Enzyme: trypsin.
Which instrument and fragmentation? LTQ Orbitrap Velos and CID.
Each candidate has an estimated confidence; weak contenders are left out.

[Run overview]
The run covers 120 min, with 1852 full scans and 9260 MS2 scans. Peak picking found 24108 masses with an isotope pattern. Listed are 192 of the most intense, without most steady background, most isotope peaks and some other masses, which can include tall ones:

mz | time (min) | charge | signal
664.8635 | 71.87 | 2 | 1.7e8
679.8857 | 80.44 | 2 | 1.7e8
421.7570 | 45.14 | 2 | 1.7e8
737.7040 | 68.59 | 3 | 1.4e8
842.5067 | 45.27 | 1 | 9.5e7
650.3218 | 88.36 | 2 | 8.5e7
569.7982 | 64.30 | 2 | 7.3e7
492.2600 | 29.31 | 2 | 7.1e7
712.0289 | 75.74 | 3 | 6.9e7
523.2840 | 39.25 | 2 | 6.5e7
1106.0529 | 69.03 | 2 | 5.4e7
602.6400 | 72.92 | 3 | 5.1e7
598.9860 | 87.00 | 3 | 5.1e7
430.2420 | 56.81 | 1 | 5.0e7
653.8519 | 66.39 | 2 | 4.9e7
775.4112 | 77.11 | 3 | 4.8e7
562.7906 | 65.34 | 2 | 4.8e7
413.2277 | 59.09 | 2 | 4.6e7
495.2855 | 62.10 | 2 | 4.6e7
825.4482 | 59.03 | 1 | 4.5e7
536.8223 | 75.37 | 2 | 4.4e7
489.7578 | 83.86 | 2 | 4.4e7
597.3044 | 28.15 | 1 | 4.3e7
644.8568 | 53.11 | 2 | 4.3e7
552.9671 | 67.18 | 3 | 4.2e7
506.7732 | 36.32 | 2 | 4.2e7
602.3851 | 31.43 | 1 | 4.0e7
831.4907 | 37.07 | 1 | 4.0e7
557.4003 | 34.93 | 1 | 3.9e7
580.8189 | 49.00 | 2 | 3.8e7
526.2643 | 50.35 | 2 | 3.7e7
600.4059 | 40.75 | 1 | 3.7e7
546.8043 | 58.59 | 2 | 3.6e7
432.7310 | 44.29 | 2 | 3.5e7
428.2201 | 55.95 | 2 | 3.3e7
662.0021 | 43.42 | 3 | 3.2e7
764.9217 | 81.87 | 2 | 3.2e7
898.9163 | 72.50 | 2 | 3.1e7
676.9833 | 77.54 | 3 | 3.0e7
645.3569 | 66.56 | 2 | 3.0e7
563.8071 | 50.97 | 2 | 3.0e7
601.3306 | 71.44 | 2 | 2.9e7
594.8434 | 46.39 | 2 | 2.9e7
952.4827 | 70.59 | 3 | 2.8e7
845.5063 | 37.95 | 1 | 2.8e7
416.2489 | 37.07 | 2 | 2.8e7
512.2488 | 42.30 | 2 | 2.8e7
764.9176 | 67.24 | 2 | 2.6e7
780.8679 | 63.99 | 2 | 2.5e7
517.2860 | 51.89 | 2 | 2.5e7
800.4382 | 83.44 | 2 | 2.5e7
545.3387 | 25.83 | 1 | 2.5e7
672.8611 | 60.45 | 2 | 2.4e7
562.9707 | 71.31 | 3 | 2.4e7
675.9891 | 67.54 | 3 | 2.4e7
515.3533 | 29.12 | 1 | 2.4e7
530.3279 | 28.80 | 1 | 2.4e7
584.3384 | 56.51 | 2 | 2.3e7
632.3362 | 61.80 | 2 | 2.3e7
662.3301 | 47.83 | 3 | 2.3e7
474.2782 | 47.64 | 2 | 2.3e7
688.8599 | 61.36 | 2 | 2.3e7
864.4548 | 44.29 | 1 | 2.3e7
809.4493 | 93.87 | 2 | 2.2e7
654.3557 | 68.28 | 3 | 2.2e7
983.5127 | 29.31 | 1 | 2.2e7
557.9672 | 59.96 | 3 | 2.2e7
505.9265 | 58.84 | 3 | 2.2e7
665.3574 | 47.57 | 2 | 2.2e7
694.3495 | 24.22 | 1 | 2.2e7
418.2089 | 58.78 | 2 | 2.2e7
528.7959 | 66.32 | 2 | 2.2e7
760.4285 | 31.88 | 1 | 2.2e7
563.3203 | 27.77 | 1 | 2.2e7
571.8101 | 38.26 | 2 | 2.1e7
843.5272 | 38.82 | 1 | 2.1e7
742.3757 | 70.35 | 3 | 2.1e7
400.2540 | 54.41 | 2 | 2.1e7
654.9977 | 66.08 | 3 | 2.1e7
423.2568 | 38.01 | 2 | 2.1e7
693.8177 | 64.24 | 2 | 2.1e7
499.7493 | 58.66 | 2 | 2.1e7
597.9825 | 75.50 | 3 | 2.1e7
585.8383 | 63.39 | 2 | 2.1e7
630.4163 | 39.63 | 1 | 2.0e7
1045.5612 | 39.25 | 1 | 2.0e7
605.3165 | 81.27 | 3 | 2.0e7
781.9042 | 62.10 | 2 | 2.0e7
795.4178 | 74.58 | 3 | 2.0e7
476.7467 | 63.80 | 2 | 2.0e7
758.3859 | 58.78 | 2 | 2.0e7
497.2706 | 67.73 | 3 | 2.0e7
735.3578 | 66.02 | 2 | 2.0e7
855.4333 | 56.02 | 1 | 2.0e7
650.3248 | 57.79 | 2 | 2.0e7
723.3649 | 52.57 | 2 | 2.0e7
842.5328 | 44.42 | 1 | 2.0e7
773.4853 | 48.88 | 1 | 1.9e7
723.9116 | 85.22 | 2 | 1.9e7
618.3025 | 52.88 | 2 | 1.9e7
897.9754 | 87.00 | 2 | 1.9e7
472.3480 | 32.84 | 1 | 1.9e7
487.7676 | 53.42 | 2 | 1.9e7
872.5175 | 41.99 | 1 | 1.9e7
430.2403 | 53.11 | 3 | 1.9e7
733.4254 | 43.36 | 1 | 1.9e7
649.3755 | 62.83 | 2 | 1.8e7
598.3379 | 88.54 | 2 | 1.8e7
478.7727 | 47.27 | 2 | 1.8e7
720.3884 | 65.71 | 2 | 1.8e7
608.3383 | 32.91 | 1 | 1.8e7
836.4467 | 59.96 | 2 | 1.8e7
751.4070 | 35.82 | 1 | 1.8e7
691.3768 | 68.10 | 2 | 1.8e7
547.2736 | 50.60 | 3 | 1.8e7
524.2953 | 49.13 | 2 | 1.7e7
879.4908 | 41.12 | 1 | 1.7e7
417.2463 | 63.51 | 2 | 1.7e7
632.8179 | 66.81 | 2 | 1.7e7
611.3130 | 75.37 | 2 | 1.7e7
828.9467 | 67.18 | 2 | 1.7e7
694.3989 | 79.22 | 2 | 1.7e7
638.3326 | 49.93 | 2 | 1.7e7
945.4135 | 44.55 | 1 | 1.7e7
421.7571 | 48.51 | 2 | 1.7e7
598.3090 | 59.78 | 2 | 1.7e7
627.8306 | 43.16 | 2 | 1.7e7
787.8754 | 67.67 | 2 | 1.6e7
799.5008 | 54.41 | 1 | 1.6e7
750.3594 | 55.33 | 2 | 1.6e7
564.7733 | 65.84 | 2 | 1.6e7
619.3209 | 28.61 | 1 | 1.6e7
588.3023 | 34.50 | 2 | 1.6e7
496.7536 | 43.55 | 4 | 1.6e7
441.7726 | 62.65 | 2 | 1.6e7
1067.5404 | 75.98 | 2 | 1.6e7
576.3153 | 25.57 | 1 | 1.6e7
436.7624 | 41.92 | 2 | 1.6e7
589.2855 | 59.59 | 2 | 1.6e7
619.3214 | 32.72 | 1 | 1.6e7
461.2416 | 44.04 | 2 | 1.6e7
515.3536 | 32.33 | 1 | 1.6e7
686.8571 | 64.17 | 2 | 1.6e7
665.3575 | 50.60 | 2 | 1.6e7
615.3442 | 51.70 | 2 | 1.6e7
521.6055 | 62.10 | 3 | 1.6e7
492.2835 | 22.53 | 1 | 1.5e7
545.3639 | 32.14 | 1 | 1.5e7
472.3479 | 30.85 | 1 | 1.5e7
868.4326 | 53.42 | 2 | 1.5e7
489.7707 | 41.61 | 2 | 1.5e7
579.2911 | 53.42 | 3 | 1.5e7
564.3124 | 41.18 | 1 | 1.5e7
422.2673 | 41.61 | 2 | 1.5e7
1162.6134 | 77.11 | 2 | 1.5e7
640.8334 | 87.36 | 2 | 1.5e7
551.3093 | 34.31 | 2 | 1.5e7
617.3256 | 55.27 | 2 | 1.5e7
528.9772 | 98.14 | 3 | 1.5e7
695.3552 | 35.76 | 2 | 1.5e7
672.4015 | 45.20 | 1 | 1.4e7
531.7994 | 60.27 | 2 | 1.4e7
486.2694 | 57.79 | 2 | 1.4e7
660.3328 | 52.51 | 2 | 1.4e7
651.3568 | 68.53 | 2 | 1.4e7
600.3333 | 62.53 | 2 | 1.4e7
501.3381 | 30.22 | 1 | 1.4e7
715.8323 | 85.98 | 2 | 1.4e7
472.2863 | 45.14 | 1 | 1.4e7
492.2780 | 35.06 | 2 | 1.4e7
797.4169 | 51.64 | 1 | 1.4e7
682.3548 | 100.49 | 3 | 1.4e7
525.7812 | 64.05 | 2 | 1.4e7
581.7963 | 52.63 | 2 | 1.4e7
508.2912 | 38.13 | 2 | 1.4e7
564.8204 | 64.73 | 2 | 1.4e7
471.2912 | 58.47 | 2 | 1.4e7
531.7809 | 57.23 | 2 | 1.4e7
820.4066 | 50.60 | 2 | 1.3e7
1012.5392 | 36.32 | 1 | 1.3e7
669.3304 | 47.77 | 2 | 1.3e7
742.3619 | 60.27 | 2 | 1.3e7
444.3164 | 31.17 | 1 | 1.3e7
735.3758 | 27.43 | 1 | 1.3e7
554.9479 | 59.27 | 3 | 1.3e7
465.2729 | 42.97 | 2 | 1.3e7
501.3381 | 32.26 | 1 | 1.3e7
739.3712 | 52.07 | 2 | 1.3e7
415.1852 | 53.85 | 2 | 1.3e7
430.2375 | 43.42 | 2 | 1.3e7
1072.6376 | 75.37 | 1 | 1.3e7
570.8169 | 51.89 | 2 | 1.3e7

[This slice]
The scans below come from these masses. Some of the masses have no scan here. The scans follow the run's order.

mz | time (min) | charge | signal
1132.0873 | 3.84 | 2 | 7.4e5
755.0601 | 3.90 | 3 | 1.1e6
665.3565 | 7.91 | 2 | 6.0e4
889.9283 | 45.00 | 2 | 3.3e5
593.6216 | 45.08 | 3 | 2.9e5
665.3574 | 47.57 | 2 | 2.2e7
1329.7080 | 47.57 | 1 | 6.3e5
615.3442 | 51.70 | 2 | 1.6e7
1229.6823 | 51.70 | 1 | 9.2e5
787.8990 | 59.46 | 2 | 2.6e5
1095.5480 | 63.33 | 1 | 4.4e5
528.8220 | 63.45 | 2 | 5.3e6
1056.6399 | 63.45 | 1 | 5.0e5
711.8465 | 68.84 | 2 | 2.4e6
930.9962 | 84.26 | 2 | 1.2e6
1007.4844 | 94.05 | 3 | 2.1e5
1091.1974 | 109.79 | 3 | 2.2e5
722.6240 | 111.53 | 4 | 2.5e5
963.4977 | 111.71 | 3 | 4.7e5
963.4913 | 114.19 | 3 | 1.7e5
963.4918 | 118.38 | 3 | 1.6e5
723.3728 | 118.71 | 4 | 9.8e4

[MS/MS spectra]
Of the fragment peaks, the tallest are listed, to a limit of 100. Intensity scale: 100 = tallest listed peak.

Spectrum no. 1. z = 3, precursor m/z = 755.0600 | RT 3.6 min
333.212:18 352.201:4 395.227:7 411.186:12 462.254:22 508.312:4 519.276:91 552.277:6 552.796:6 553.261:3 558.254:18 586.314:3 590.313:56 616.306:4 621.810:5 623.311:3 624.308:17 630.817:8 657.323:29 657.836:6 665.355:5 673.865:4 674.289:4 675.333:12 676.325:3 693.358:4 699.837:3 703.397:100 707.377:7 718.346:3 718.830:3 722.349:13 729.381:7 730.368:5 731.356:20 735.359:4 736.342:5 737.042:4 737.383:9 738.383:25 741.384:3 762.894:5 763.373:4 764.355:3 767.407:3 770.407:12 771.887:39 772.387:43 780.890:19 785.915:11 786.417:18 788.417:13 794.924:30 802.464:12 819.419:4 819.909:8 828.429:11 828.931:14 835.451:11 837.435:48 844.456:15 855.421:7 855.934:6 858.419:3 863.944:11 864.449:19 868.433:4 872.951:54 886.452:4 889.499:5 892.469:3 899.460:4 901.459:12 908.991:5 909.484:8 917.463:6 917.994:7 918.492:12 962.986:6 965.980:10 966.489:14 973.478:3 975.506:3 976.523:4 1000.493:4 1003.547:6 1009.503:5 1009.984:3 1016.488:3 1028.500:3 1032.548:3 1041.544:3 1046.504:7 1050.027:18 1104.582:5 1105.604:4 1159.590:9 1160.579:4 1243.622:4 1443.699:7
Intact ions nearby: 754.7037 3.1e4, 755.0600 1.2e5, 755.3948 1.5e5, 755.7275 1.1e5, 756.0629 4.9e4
Fragment matches:
ion	m/z
y3+	333.212
y4+	462.254
y5+	519.276
y6+	590.313
y7+	703.397
y7++	352.201
y8+	802.464
y9+	889.499
y10+	1003.547
y11+	1104.582
y11++	552.796
y13++	673.865
y14++	738.383
y15++	794.924
y16++	844.456
y17++	917.994
y18++	975.506
b6+	675.333
b7+	788.417
b8+	917.463
b9+	1046.504
b10+	1159.590
y13-NH3++	665.355
y14-H2O++	729.381
y15-H2O++	785.915
y15-NH3++	786.417
y16-H2O++	835.451
y17-H2O++	908.991
y17-NH3++	909.484
y18-H2O++	966.489
b4-H2O+	411.186
b5-H2O+	558.254
b6-H2O+	657.323
b7-H2O+	770.407
b8-H2O+	899.460
b9-H2O+	1028.500
b13-H2O+	1443.699
y17++ iso1	918.492
Peptide call: EALDFVIEEITNSVLAGESVK (prob. 99%)

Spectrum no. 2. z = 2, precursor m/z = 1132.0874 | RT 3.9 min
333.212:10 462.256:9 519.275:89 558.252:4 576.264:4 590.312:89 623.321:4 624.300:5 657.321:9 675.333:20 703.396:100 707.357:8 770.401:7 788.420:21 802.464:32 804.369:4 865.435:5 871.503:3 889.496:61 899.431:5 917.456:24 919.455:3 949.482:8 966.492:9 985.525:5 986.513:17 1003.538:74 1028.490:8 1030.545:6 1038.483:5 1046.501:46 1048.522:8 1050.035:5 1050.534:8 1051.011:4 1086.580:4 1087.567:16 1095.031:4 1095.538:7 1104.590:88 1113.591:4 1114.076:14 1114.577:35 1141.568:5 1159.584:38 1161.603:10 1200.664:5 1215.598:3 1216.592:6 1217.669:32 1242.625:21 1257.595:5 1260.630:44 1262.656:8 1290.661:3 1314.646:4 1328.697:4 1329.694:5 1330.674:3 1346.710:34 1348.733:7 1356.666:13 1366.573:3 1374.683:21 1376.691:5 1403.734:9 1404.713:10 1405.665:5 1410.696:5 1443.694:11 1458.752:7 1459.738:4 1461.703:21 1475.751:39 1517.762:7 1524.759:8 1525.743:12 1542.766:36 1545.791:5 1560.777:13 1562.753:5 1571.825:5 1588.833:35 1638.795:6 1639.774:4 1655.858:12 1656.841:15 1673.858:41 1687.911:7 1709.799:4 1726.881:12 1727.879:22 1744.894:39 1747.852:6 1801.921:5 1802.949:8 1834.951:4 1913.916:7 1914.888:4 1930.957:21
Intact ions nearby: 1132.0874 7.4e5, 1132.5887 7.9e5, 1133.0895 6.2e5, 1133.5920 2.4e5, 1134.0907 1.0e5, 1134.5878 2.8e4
Same neutral mass as scan 1, at another charge and at about the same time. The peaks in common include that scan's y4+, y5+, y6+, y7+, y8+, y9+, y10+ and y11+.
Fragment matches:
ion	m/z
y3+	333.212
y4+	462.256
y5+	519.275
y6+	590.312
y7+	703.396
y8+	802.464
y9+	889.496
y10+	1003.538
y11+	1104.590
y12+	1217.669
y13+	1346.710
y14+	1475.751
y15+	1588.833
y16+	1687.911
b5+	576.264
b6+	675.333
b7+	788.420
b8+	917.456
b9+	1046.501
b10+	1159.584
b11+	1260.630
b12+	1374.683
b13+	1461.703
b14+	1560.777
b15+	1673.858
b16+	1744.894
b17+	1801.921
b18+	1930.957
y10-H2O+	985.525
y10-NH3+	986.513
y11-H2O+	1086.580
y11-NH3+	1087.567
y13-H2O+	1328.697
y13-NH3+	1329.694
y15-NH3+	1571.825
y18-H2O++	966.492
b5-H2O+	558.252
b6-H2O+	657.321
b7-H2O+	770.401
b9-H2O+	1028.490
b10-H2O+	1141.568
b11-H2O+	1242.625
b12-H2O+	1356.666
b13-H2O+	1443.694
b14-H2O+	1542.766
b15-H2O+	1655.858
b15-NH3+	1656.841
b16-H2O+	1726.881
b16-NH3+	1727.879
b18-NH3+	1913.916
Peptide call: EALDFVIEEITNSVLAGESVK (prob. 98%)

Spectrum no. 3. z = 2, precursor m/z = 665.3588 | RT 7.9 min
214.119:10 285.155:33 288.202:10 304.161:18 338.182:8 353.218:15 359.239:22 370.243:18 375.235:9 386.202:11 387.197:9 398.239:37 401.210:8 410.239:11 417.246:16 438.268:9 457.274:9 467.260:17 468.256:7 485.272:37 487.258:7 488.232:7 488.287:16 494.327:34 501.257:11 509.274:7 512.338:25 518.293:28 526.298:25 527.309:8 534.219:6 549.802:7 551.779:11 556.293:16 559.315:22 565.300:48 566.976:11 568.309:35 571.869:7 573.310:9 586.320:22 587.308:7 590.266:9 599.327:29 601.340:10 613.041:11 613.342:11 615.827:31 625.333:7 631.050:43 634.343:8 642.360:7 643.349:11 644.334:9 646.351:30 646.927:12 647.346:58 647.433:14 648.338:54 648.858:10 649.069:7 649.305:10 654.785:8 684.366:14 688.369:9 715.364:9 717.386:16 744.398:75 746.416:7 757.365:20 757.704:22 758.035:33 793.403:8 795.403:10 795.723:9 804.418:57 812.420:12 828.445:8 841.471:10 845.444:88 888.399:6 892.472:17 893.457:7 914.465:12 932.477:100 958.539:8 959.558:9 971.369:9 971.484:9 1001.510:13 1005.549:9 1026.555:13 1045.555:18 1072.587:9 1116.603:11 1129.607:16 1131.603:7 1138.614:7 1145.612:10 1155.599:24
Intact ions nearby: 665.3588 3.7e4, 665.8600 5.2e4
Fragment matches:
ion	m/z
y2+	288.202
y3+	359.239
y4+	488.287
y5+	559.315
y7+	744.398
y8+	845.444
y9+	958.539
y11+	1072.587
y12+	1129.607
y12++	565.300
y13++	615.827
b6+	485.272
b7+	586.320
b8+	643.349
b11+	971.484
b13+	1155.599
y12-H2O++	556.293
b6-H2O+	467.260
b7-H2O+	568.309
b8-H2O+	625.333
a6+	457.274
int GGGL	285.155
Peptide call: VTGGGLTGQAEAIR (prob. 99%)

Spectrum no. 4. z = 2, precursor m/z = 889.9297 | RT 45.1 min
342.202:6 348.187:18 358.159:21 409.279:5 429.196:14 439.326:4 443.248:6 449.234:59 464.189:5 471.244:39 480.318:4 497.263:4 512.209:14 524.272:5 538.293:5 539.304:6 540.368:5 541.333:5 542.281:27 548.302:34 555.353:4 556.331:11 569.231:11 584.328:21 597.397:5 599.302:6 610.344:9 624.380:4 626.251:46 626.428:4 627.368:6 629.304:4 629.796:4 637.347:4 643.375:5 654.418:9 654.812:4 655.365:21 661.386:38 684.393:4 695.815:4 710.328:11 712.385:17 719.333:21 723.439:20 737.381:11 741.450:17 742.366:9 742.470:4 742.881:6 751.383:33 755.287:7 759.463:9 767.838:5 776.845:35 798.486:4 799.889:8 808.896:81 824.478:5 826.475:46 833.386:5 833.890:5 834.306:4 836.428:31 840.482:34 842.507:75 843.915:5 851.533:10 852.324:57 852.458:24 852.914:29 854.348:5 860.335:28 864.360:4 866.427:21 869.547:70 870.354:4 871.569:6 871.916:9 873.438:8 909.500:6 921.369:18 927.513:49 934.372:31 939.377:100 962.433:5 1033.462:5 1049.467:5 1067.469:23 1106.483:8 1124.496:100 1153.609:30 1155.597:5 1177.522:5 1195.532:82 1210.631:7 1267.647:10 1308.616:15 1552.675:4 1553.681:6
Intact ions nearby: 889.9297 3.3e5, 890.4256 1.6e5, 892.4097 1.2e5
Fragment matches:
ion	m/z
y5+	512.209
y6+	569.231
y7+	626.251
y8+	755.287
y10+	939.377
y11+	1067.469
y12+	1124.496
y13+	1195.532
y14+	1308.616
y14++	654.812
y15++	719.333
y16+	1552.675
y16++	776.845
y17++	833.386
b3+	342.202
b4+	471.244
b5+	584.328
b6+	655.365
b7+	712.385
b8+	840.482
b9+	927.513
b11+	1153.609
b12+	1210.631
b13+	1267.647
b15++	751.383
b16++	808.896
y10-H2O+	921.369
y11-H2O+	1049.467
y12-H2O+	1106.483
y13-H2O+	1177.522
y15-H2O++	710.328
y16-H2O++	767.838
b9-H2O+	909.500
b16-H2O++	799.889
a4+	443.248
a5+	556.331
a6+	627.368
a7+	684.393
int IDE	358.159
int DEIA	429.196
y17++ iso1	833.890
y16+ iso1	1553.681
Peptide call: IIDEIAGKSPEGGPHDSG (prob. 99%)

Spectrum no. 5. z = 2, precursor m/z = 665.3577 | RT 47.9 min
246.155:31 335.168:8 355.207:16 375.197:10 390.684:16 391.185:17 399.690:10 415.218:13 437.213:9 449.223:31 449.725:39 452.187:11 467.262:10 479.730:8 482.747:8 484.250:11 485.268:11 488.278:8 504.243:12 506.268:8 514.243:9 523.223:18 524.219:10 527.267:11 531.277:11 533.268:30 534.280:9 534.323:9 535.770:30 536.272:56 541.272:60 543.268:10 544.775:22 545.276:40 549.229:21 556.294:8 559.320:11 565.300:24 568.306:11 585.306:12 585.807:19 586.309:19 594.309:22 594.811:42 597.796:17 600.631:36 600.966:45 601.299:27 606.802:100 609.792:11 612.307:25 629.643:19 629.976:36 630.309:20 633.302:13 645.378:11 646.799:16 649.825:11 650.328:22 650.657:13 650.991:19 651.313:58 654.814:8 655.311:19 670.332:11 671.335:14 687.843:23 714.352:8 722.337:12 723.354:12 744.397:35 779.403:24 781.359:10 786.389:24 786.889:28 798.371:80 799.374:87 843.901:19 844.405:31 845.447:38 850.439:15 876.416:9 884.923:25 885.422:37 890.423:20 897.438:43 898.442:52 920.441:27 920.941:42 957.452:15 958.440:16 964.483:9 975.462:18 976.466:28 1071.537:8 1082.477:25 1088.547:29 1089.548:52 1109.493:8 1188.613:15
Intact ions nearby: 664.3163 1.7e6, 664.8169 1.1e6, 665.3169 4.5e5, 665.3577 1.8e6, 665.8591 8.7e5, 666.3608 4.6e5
Same precursor as scan 3, but 40 min later. Recurring here: that scan's b6+, b7+, y4+, y5+, y7+, y8+ and y12++.
Fragment matches:
ion	m/z
y4+	488.278
y5+	559.320
y7+	744.397
y8+	845.447
y12++	565.300
b6+	485.268
b7+	586.309
y12-H2O++	556.294
b6-H2O+	467.262
b7-H2O+	568.306
Peptide call: VTGGGLTGQAEAIR (prob. 90%)

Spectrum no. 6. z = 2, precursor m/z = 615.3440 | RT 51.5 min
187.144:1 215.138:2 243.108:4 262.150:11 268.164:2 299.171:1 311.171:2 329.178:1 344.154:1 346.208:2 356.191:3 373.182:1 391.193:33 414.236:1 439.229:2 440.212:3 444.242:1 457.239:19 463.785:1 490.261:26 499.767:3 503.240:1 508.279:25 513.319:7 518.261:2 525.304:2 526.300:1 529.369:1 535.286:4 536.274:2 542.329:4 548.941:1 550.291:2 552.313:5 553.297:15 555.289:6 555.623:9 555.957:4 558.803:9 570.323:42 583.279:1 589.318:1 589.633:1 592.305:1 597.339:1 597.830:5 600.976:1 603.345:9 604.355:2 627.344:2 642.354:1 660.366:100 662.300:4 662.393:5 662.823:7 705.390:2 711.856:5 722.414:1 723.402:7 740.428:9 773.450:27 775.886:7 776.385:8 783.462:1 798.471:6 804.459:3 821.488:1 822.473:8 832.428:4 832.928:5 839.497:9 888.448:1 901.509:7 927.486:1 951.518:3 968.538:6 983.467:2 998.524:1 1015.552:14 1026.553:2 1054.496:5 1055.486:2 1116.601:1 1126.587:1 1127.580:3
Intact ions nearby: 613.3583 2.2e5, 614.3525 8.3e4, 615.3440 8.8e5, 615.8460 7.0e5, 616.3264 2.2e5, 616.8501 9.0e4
Fragment matches:
ion	m/z
y2+	262.150
y3+	391.193
y4+	490.261
y5+	603.345
y6+	660.366
y7+	773.450
y8+	901.509
y9+	1015.552
y9++	508.279
y10+	1116.601
y10++	558.803
b2+	215.138
b3+	329.178
b4+	457.239
b5+	570.323
b6+	627.344
b7+	740.428
b8+	839.497
b9+	968.538
y3-H2O+	373.182
y6-H2O+	642.354
y9-NH3+	998.524
y9-NH3++	499.767
y10-NH3++	550.291
b3-H2O+	311.171
b4-H2O+	439.229
b4-NH3+	440.212
b5-H2O+	552.313
b5-NH3+	553.297
b7-H2O+	722.414
b7-NH3+	723.402
b8-H2O+	821.488
b8-NH3+	822.473
b9-NH3+	951.518
a2+	187.144
a5+	542.329
int NQ	243.108
int QIG	299.171
int TNQ	344.154
int NQI	356.191
Peptide call: ITNQIGLVESR (prob. 99%)

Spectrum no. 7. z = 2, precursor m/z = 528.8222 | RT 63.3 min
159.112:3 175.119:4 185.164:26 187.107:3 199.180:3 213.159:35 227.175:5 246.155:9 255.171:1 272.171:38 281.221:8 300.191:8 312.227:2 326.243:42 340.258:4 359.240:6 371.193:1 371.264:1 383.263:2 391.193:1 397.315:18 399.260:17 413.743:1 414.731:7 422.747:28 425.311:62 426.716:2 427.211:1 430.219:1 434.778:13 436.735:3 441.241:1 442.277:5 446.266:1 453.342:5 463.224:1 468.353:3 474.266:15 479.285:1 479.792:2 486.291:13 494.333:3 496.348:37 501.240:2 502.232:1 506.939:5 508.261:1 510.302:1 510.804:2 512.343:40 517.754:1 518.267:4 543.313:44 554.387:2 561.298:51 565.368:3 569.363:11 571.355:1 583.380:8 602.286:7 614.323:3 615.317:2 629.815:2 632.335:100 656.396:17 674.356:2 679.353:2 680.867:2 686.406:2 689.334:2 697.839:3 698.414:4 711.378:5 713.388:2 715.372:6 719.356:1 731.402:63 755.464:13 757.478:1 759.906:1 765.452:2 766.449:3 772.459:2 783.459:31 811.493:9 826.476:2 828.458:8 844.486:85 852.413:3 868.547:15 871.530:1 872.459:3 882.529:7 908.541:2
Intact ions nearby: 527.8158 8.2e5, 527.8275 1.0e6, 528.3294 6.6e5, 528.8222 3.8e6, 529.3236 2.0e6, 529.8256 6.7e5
Fragment matches:
ion	m/z
y1+	175.119
y2+	246.155
y3+	359.240
y4+	474.266
y5+	561.298
y6+	632.335
y7+	731.402
y8+	844.486
y8++	422.747
y9++	479.285
b2+	213.159
b3+	326.243
b4+	425.311
b5+	496.348
b6+	583.380
b7+	698.414
b8+	811.493
b9+	882.529
y6-H2O+	614.323
y7-H2O+	713.388
y8-H2O+	826.476
y8-H2O++	413.743
b6-H2O+	565.368
a2+	185.164
a4+	397.315
a5+	468.353
int LL-CO	199.180
int LL	227.175
Peptide call: VLLVASDLAR (prob. 99%)

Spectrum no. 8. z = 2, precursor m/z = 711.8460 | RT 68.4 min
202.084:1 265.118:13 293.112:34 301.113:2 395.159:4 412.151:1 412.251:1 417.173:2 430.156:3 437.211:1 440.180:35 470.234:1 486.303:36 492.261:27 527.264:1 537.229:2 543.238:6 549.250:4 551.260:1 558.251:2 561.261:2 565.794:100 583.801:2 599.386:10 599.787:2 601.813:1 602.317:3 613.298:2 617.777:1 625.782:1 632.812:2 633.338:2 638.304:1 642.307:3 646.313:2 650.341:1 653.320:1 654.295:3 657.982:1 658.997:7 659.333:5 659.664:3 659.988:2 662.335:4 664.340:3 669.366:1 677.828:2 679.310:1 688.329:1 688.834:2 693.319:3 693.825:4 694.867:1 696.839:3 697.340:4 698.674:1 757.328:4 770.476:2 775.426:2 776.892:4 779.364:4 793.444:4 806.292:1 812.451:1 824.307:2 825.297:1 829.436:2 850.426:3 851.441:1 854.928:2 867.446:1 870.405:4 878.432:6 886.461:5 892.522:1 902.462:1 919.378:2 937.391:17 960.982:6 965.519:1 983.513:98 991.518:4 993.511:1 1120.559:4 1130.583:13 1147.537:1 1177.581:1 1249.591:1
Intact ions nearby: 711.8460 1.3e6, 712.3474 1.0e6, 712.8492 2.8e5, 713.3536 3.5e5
Fragment matches:
ion	m/z
y4+	486.303
y5+	599.386
y7+	829.436
y8+	886.461
y9+	983.513
y9++	492.261
y10+	1130.583
y10++	565.794
b2+	293.112
b3+	440.180
b4+	537.229
b7+	824.307
b8+	937.391
b10+	1147.537
b7-H2O+	806.292
b8-H2O+	919.378
a2+	265.118
int FPGD	417.173
Peptide call: YEFPGDDIPITR (prob. 99%)

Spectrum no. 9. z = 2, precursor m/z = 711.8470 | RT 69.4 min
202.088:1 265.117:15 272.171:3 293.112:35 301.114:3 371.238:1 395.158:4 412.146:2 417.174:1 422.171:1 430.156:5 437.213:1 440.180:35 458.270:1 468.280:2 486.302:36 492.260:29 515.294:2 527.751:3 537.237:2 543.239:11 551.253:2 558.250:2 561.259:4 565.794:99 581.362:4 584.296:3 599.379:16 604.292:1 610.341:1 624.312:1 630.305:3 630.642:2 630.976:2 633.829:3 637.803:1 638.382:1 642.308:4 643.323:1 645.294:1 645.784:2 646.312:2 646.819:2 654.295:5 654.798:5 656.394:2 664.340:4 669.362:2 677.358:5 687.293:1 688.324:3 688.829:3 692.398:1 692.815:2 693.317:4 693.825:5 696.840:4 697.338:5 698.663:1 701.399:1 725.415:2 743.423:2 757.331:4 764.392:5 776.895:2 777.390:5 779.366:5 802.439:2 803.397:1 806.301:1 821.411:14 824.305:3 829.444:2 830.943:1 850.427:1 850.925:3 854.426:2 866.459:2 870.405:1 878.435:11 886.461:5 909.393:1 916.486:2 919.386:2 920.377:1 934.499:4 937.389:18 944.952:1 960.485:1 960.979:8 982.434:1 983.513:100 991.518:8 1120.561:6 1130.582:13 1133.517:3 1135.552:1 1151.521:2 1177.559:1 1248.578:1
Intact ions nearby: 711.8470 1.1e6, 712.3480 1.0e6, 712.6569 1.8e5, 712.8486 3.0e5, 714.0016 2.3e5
The same precursor as scan 8. Shared peaks include that scan's y4+, y5+, y7+, y8+, y9+, y9++, y10+ and y10++.
Fragment matches:
ion	m/z
y4+	486.302
y5+	599.379
y7+	829.444
y8+	886.461
y9+	983.513
y9++	492.260
y10+	1130.582
y10++	565.794
b2+	293.112
b3+	440.180
b4+	537.237
b7+	824.305
b8+	937.389
b11+	1248.578
y3-H2O+	371.238
b3-H2O+	422.171
b7-H2O+	806.301
b8-H2O+	919.386
a2+	265.117
a8+	909.393
int FPGD	417.174
Peptide call: YEFPGDDIPITR (prob. 99%)

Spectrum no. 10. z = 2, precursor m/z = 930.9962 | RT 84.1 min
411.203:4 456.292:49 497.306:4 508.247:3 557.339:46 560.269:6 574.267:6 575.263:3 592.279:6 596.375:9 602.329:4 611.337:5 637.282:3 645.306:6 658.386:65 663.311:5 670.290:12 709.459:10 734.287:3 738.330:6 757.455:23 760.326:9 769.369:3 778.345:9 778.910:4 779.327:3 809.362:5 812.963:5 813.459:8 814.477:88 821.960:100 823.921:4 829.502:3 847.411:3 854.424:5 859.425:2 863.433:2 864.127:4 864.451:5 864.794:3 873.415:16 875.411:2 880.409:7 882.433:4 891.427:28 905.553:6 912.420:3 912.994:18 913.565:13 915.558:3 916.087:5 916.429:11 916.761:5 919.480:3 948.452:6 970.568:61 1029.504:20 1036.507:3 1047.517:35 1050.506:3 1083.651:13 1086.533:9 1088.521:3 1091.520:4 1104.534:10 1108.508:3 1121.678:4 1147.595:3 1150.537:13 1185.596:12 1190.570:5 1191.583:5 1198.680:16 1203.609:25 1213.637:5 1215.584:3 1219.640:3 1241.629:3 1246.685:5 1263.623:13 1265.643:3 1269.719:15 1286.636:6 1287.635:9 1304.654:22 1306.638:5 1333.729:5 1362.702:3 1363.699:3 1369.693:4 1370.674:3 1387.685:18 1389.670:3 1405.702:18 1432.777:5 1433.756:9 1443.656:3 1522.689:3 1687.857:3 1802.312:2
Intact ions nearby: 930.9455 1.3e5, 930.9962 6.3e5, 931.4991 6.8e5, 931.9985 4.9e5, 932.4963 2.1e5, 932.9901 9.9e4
Fragment matches:
ion	m/z
y4+	456.292
y5+	557.339
y6+	658.386
y7+	757.455
y8+	814.477
y10+	970.568
y11+	1083.651
y12+	1198.680
y13+	1269.719
y14+	1432.777
y16++	821.960
b5+	592.279
b6+	663.311
b7+	778.345
b8+	891.427
b9+	948.452
b10+	1047.517
b11+	1104.534
b12+	1203.609
b13+	1304.654
b14+	1405.702
y16-H2O++	812.963
b4-H2O+	411.203
b5-H2O+	574.267
b6-H2O+	645.306
b7-H2O+	760.326
b8-H2O+	873.415
b10-H2O+	1029.504
b11-H2O+	1086.533
b12-H2O+	1185.596
b13-H2O+	1286.636
b14-H2O+	1387.685
a8+	863.433
int PLYAD	560.269
y16-H2O++ iso1	813.459
b13-H2O+ iso1	1287.635
Peptide call: SMPLYADIGVGVTTPLAR (prob. 99%)

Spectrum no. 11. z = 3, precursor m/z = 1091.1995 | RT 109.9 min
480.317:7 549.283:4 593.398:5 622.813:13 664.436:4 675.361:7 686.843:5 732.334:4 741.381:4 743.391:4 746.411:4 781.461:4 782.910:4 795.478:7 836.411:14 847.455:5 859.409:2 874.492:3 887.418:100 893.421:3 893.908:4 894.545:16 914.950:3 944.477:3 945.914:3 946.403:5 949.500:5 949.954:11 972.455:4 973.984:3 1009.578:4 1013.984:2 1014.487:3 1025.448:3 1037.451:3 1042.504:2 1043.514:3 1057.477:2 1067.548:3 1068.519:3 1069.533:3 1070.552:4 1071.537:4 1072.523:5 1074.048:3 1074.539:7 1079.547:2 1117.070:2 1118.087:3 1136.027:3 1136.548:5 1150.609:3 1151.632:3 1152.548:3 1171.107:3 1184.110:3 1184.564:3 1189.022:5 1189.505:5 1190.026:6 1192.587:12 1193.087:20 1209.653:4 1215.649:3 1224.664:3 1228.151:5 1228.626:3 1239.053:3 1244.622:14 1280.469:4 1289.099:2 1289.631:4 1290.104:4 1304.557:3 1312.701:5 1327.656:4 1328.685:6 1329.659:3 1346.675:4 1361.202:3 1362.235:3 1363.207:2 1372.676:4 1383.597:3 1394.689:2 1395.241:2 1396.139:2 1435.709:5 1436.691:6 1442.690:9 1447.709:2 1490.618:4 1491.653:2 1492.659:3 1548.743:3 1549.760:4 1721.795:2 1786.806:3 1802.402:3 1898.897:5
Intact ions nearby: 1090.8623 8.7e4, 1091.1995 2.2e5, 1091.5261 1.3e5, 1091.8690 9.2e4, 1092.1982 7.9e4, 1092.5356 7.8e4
Fragment matches:
ion	m/z
y8+	887.418
y10++	549.283
y11+	1244.622
y11++	622.813
y12+	1372.676
y12++	686.843
y13++	743.391
y16++	914.950
y17++	972.455
y21++	1189.022
y25++	1396.139
b5+	480.317
b6+	593.398
b7+	664.436
b8+	795.478
b9+	894.545
b10+	1009.578
b12+	1224.664
b13+	1327.656
b14+	1442.690
b18+	1898.897
y10-H2O+	1079.547
int PDMIQF	732.334
Peptide call: LGIPVIAMVDTNCDPDMIQFPIPSNDDAIR at M+1 (prob. 90%)

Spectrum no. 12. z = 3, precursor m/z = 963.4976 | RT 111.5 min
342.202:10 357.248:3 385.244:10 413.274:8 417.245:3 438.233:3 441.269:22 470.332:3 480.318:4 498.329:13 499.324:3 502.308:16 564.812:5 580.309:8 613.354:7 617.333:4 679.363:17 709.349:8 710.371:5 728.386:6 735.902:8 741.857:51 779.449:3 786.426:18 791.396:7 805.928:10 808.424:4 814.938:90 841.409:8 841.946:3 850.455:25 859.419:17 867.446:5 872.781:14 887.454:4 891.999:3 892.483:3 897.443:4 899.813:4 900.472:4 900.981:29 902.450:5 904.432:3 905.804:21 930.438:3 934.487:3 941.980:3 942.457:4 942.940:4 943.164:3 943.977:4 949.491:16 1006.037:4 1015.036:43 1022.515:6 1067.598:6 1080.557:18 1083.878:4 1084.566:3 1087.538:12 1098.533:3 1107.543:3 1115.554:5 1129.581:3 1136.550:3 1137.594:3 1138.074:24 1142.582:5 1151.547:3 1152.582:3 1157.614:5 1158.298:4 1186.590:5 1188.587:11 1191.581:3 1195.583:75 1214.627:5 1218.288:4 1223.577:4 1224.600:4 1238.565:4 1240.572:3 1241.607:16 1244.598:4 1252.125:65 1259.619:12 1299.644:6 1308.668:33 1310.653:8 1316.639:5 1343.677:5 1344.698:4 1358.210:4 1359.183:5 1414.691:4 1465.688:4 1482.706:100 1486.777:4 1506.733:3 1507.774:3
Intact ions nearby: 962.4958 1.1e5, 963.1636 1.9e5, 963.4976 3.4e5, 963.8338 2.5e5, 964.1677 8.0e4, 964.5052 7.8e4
Fragment matches:
ion	m/z
y5+	502.308
y6+	617.333
y12++	564.812
y14++	679.363
y15++	735.902
y16++	786.426
y17++	814.938
y18++	850.455
y19++	900.981
y21++	1015.036
y22++	1080.557
y23++	1138.074
y24++	1195.583
y25++	1252.125
y26++	1308.668
y26+++	872.781
y27++	1358.210
y27+++	905.804
b4+	385.244
b5+	498.329
b6+	613.354
b7+	728.386
b8+	859.419
b10+	1087.538
b11+	1188.587
b12+	1259.619
b13+	1316.639
y17-H2O++	805.928
y18-NH3++	841.946
y20-H2O++	949.491
y21-H2O++	1006.037
b5-H2O+	480.318
b7-H2O+	710.371
b8-H2O+	841.409
b12-H2O+	1241.607
a4+	357.248
a5+	470.332
int ILD	342.202
int VILD	441.269
Peptide call: TAVILDDMIDTAGTITQGAQAAIDAGAKR at M+1 (prob. 99%)

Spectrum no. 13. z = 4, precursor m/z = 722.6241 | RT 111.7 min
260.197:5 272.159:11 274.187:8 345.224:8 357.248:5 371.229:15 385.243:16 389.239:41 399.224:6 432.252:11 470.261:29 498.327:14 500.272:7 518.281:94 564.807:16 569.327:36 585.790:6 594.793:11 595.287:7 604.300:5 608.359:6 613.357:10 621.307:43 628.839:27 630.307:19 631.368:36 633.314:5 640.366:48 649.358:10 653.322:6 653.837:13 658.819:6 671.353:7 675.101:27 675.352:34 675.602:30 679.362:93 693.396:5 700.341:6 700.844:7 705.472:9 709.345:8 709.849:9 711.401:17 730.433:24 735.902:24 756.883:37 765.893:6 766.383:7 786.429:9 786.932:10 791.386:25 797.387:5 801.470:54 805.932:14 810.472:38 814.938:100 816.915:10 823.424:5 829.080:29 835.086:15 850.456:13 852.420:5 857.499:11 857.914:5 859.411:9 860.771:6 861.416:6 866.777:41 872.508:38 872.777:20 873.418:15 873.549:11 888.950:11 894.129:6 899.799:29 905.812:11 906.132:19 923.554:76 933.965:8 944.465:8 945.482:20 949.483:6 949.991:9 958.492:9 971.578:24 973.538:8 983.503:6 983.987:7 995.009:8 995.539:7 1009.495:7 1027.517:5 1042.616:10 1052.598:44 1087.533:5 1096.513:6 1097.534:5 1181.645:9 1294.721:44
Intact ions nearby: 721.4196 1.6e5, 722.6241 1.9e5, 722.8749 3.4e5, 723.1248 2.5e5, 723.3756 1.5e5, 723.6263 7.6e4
Fragment matches:
ion	m/z
y12++	564.807
y13++	628.839
y14++	679.362
y15++	735.902
y16++	786.429
y17++	814.938
y18++	850.456
y20++	958.492
y24+++	797.387
y25+++	835.086
y26+++	872.777
y27+++	905.812
b3+	272.159
b4+	385.243
b5+	498.327
b6+	613.357
b8+	859.411
b10+	1087.533
y17-H2O++	805.932
y20-H2O++	949.483
y20-NH3++	949.991
a4+	357.248
y16++ iso1	786.932
Peptide call: TAVILDDMIDTAGTITQGAQAAIDAGAKR (prob. 99%)

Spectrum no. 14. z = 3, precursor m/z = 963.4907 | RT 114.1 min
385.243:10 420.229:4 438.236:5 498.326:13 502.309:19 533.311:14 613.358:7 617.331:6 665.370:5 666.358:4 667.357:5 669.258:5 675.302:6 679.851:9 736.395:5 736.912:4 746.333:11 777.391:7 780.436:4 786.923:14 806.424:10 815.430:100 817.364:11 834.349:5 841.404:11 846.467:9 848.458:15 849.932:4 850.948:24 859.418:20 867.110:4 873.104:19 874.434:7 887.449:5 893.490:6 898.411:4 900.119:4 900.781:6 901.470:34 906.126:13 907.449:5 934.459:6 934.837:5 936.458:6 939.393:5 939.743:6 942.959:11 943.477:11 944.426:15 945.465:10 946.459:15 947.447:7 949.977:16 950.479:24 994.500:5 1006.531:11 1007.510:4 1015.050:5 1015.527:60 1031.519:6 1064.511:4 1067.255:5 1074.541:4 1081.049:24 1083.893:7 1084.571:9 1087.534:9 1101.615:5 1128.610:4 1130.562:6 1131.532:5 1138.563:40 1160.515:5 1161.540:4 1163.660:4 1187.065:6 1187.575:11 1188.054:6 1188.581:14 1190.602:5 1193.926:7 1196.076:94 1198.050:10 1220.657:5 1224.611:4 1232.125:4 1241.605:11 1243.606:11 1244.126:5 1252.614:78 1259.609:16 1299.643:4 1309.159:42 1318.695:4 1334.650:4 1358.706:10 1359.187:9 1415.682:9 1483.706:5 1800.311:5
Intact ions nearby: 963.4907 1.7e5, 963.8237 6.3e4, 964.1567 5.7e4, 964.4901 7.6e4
Against scan 13, the neutral mass is about 0.98 Da heavier. The peaks in common include scan 13's b4+, b5+, b6+, b8+ and b10+. Shifted by that mass, divided by the ion's charge: that scan's y14++ to 679.851, y15++ to 736.395, y16++ to 786.923, y17++ to 815.430, y18++ to 850.948.
Fragment matches:
ion	m/z
y5+	502.309
y6+	617.331
y12+	1128.610
y14+	1358.706
y14++	679.851
y15++	736.395
y16++	786.923
y17++	815.430
y18++	850.948
y19++	901.470
y21++	1015.527
y22++	1081.049
y23++	1138.563
y24++	1196.076
y25++	1252.614
y26++	1309.159
y26+++	873.104
y27+++	906.126
b4+	385.243
b5+	498.326
b6+	613.358
b8+	859.418
b10+	1087.534
b11+	1188.581
b12+	1259.609
y17-H2O++	806.424
y20-H2O++	949.977
y20-NH3++	950.479
y21-H2O++	1006.531
y24-H2O++	1187.065
y24-NH3++	1187.575
y25-H2O++	1243.606
b8-H2O+	841.404
b12-H2O+	1241.605
Peptide call: TAVILDDMIDTAGTITQ(+0.98)GAQAAIDAGAKR (prob. 90%); else TAVILDDMIDTAGTITQGAQ(+0.98)AAIDAGAKR (prob. 5%)
These differ only in where the modification sits.

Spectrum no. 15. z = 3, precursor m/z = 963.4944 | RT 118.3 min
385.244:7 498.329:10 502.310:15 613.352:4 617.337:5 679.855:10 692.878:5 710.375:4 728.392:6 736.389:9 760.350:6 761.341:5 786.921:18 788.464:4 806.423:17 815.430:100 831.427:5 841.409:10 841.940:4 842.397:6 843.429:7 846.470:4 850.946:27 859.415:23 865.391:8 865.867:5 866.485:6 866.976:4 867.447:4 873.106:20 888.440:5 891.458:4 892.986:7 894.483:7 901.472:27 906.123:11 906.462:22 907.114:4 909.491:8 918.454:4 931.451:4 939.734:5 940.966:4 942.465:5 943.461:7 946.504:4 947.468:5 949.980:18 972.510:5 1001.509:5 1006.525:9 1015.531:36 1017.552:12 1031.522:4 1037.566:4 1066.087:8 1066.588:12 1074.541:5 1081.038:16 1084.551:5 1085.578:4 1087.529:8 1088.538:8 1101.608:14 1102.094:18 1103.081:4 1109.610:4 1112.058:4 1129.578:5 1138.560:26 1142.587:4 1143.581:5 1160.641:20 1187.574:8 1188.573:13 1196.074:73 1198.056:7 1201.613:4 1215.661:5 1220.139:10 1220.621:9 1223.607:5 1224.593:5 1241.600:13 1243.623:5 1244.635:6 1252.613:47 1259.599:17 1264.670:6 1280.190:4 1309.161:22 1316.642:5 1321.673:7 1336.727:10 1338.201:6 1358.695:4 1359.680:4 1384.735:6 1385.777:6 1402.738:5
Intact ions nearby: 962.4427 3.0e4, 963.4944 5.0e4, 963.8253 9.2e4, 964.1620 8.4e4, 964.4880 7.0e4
The same precursor as scan 14, but 4 min later. A modification may sit on another residue here, which would move the fragments between the two sites. The peaks in common include scan 14's y19++, y21++, y22++, y23++, y24++, y25++, y26++ and y26+++.
Fragment matches:
ion	m/z
y5+	502.310
y6+	617.337
y12+	1129.578
y14+	1358.695
y14++	679.855
y15++	736.389
y16++	786.921
y17++	815.430
y18++	850.946
y19++	901.472
y21++	1015.531
y22++	1081.038
y23++	1138.560
y24++	1196.074
y25++	1252.613
y26++	1309.161
y26+++	873.106
b4+	385.244
b5+	498.329
b6+	613.352
b7+	728.392
b8+	859.415
b9+	972.510
b10+	1087.529
b11+	1188.573
b12+	1259.599
b13+	1316.642
y17-H2O++	806.423
y18-H2O++	841.940
y20-H2O++	949.980
y21-H2O++	1006.525
y24-NH3++	1187.574
y25-H2O++	1243.623
b7-H2O+	710.375
b8-H2O+	841.409
b12-H2O+	1241.600
a8+	831.427
b10+ iso1	1088.538
Peptide call: TAVILDDMIDTAGTITQGAQ(+0.98)AAIDAGAKR (prob. 80%); else TAVILDDMIDTAGTITQ(+0.98)GAQAAIDAGAKR (prob. 10%)
These differ only in where the modification sits.

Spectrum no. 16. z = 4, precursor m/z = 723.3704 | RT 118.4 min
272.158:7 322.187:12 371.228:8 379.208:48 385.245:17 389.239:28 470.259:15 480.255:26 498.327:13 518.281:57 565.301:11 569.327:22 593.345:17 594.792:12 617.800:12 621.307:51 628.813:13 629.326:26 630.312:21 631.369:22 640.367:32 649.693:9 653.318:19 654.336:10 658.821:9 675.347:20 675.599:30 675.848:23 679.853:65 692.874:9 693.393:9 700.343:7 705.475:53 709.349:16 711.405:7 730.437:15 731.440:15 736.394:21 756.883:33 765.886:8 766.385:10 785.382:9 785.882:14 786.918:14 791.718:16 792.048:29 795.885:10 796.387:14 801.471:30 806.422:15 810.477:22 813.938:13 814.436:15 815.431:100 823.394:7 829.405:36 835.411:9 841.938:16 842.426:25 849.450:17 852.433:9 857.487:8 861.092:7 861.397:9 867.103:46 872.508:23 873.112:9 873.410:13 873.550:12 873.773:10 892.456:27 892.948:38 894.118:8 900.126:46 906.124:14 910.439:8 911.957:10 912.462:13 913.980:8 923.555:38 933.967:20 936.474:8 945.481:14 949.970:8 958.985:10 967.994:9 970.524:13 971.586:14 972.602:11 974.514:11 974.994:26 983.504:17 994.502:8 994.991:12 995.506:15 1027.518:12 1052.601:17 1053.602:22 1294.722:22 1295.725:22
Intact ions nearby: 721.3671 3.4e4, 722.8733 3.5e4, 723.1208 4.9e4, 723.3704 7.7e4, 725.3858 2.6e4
Fragment matches:
ion	m/z
y12++	565.301
y13++	629.326
y14++	679.853
y15++	736.394
y16++	786.918
y17++	815.431
y20++	958.985
y25+++	835.411
y26+++	873.112
y27+++	906.124
b3+	272.158
b4+	385.245
b5+	498.327
y17-H2O++	806.422
y18-H2O++	841.938
y18-NH3++	842.426
y19-NH3++	892.948
y20-H2O++	949.970
Peptide call: TAVILDDMIDTAGTITQGAQ(+0.98)AAIDAGAKR at M+2 (prob. 30%); else other (prob. 70%)

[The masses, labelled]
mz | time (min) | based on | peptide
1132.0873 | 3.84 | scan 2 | EALDFVIEEITNSVLAGESVK
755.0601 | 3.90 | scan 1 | EALDFVIEEITNSVLAGESVK
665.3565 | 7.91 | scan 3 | VTGGGLTGQAEAIR
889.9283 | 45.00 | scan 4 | IIDEIAGKSPEGGPHDSG
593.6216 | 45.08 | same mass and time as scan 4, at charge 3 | IIDEIAGKSPEGGPHDSG
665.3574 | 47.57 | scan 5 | VTGGGLTGQAEAIR
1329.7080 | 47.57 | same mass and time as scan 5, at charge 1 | VTGGGLTGQAEAIR
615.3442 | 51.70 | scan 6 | ITNQIGLVESR
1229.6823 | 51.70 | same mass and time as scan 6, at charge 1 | ITNQIGLVESR
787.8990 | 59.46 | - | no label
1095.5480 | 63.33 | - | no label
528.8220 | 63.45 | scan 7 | VLLVASDLAR
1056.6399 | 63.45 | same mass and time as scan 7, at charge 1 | VLLVASDLAR
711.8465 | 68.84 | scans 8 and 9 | YEFPGDDIPITR
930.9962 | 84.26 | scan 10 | SMPLYADIGVGVTTPLAR
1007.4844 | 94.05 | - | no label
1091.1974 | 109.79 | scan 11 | LGIPVIAMVDTNCDPDMIQFPIPSNDDAIR at M+1
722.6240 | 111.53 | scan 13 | TAVILDDMIDTAGTITQGAQAAIDAGAKR
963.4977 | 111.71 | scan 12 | TAVILDDMIDTAGTITQGAQAAIDAGAKR at M+1
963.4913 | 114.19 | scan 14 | TAVILDDMIDTAGTITQ(+0.98)GAQAAIDAGAKR (site uncertain)
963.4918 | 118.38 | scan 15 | TAVILDDMIDTAGTITQGAQ(+0.98)AAIDAGAKR (site uncertain)
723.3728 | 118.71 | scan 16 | TAVILDDMIDTAGTITQGAQ(+0.98)AAIDAGAKR at M+2 (only a guess)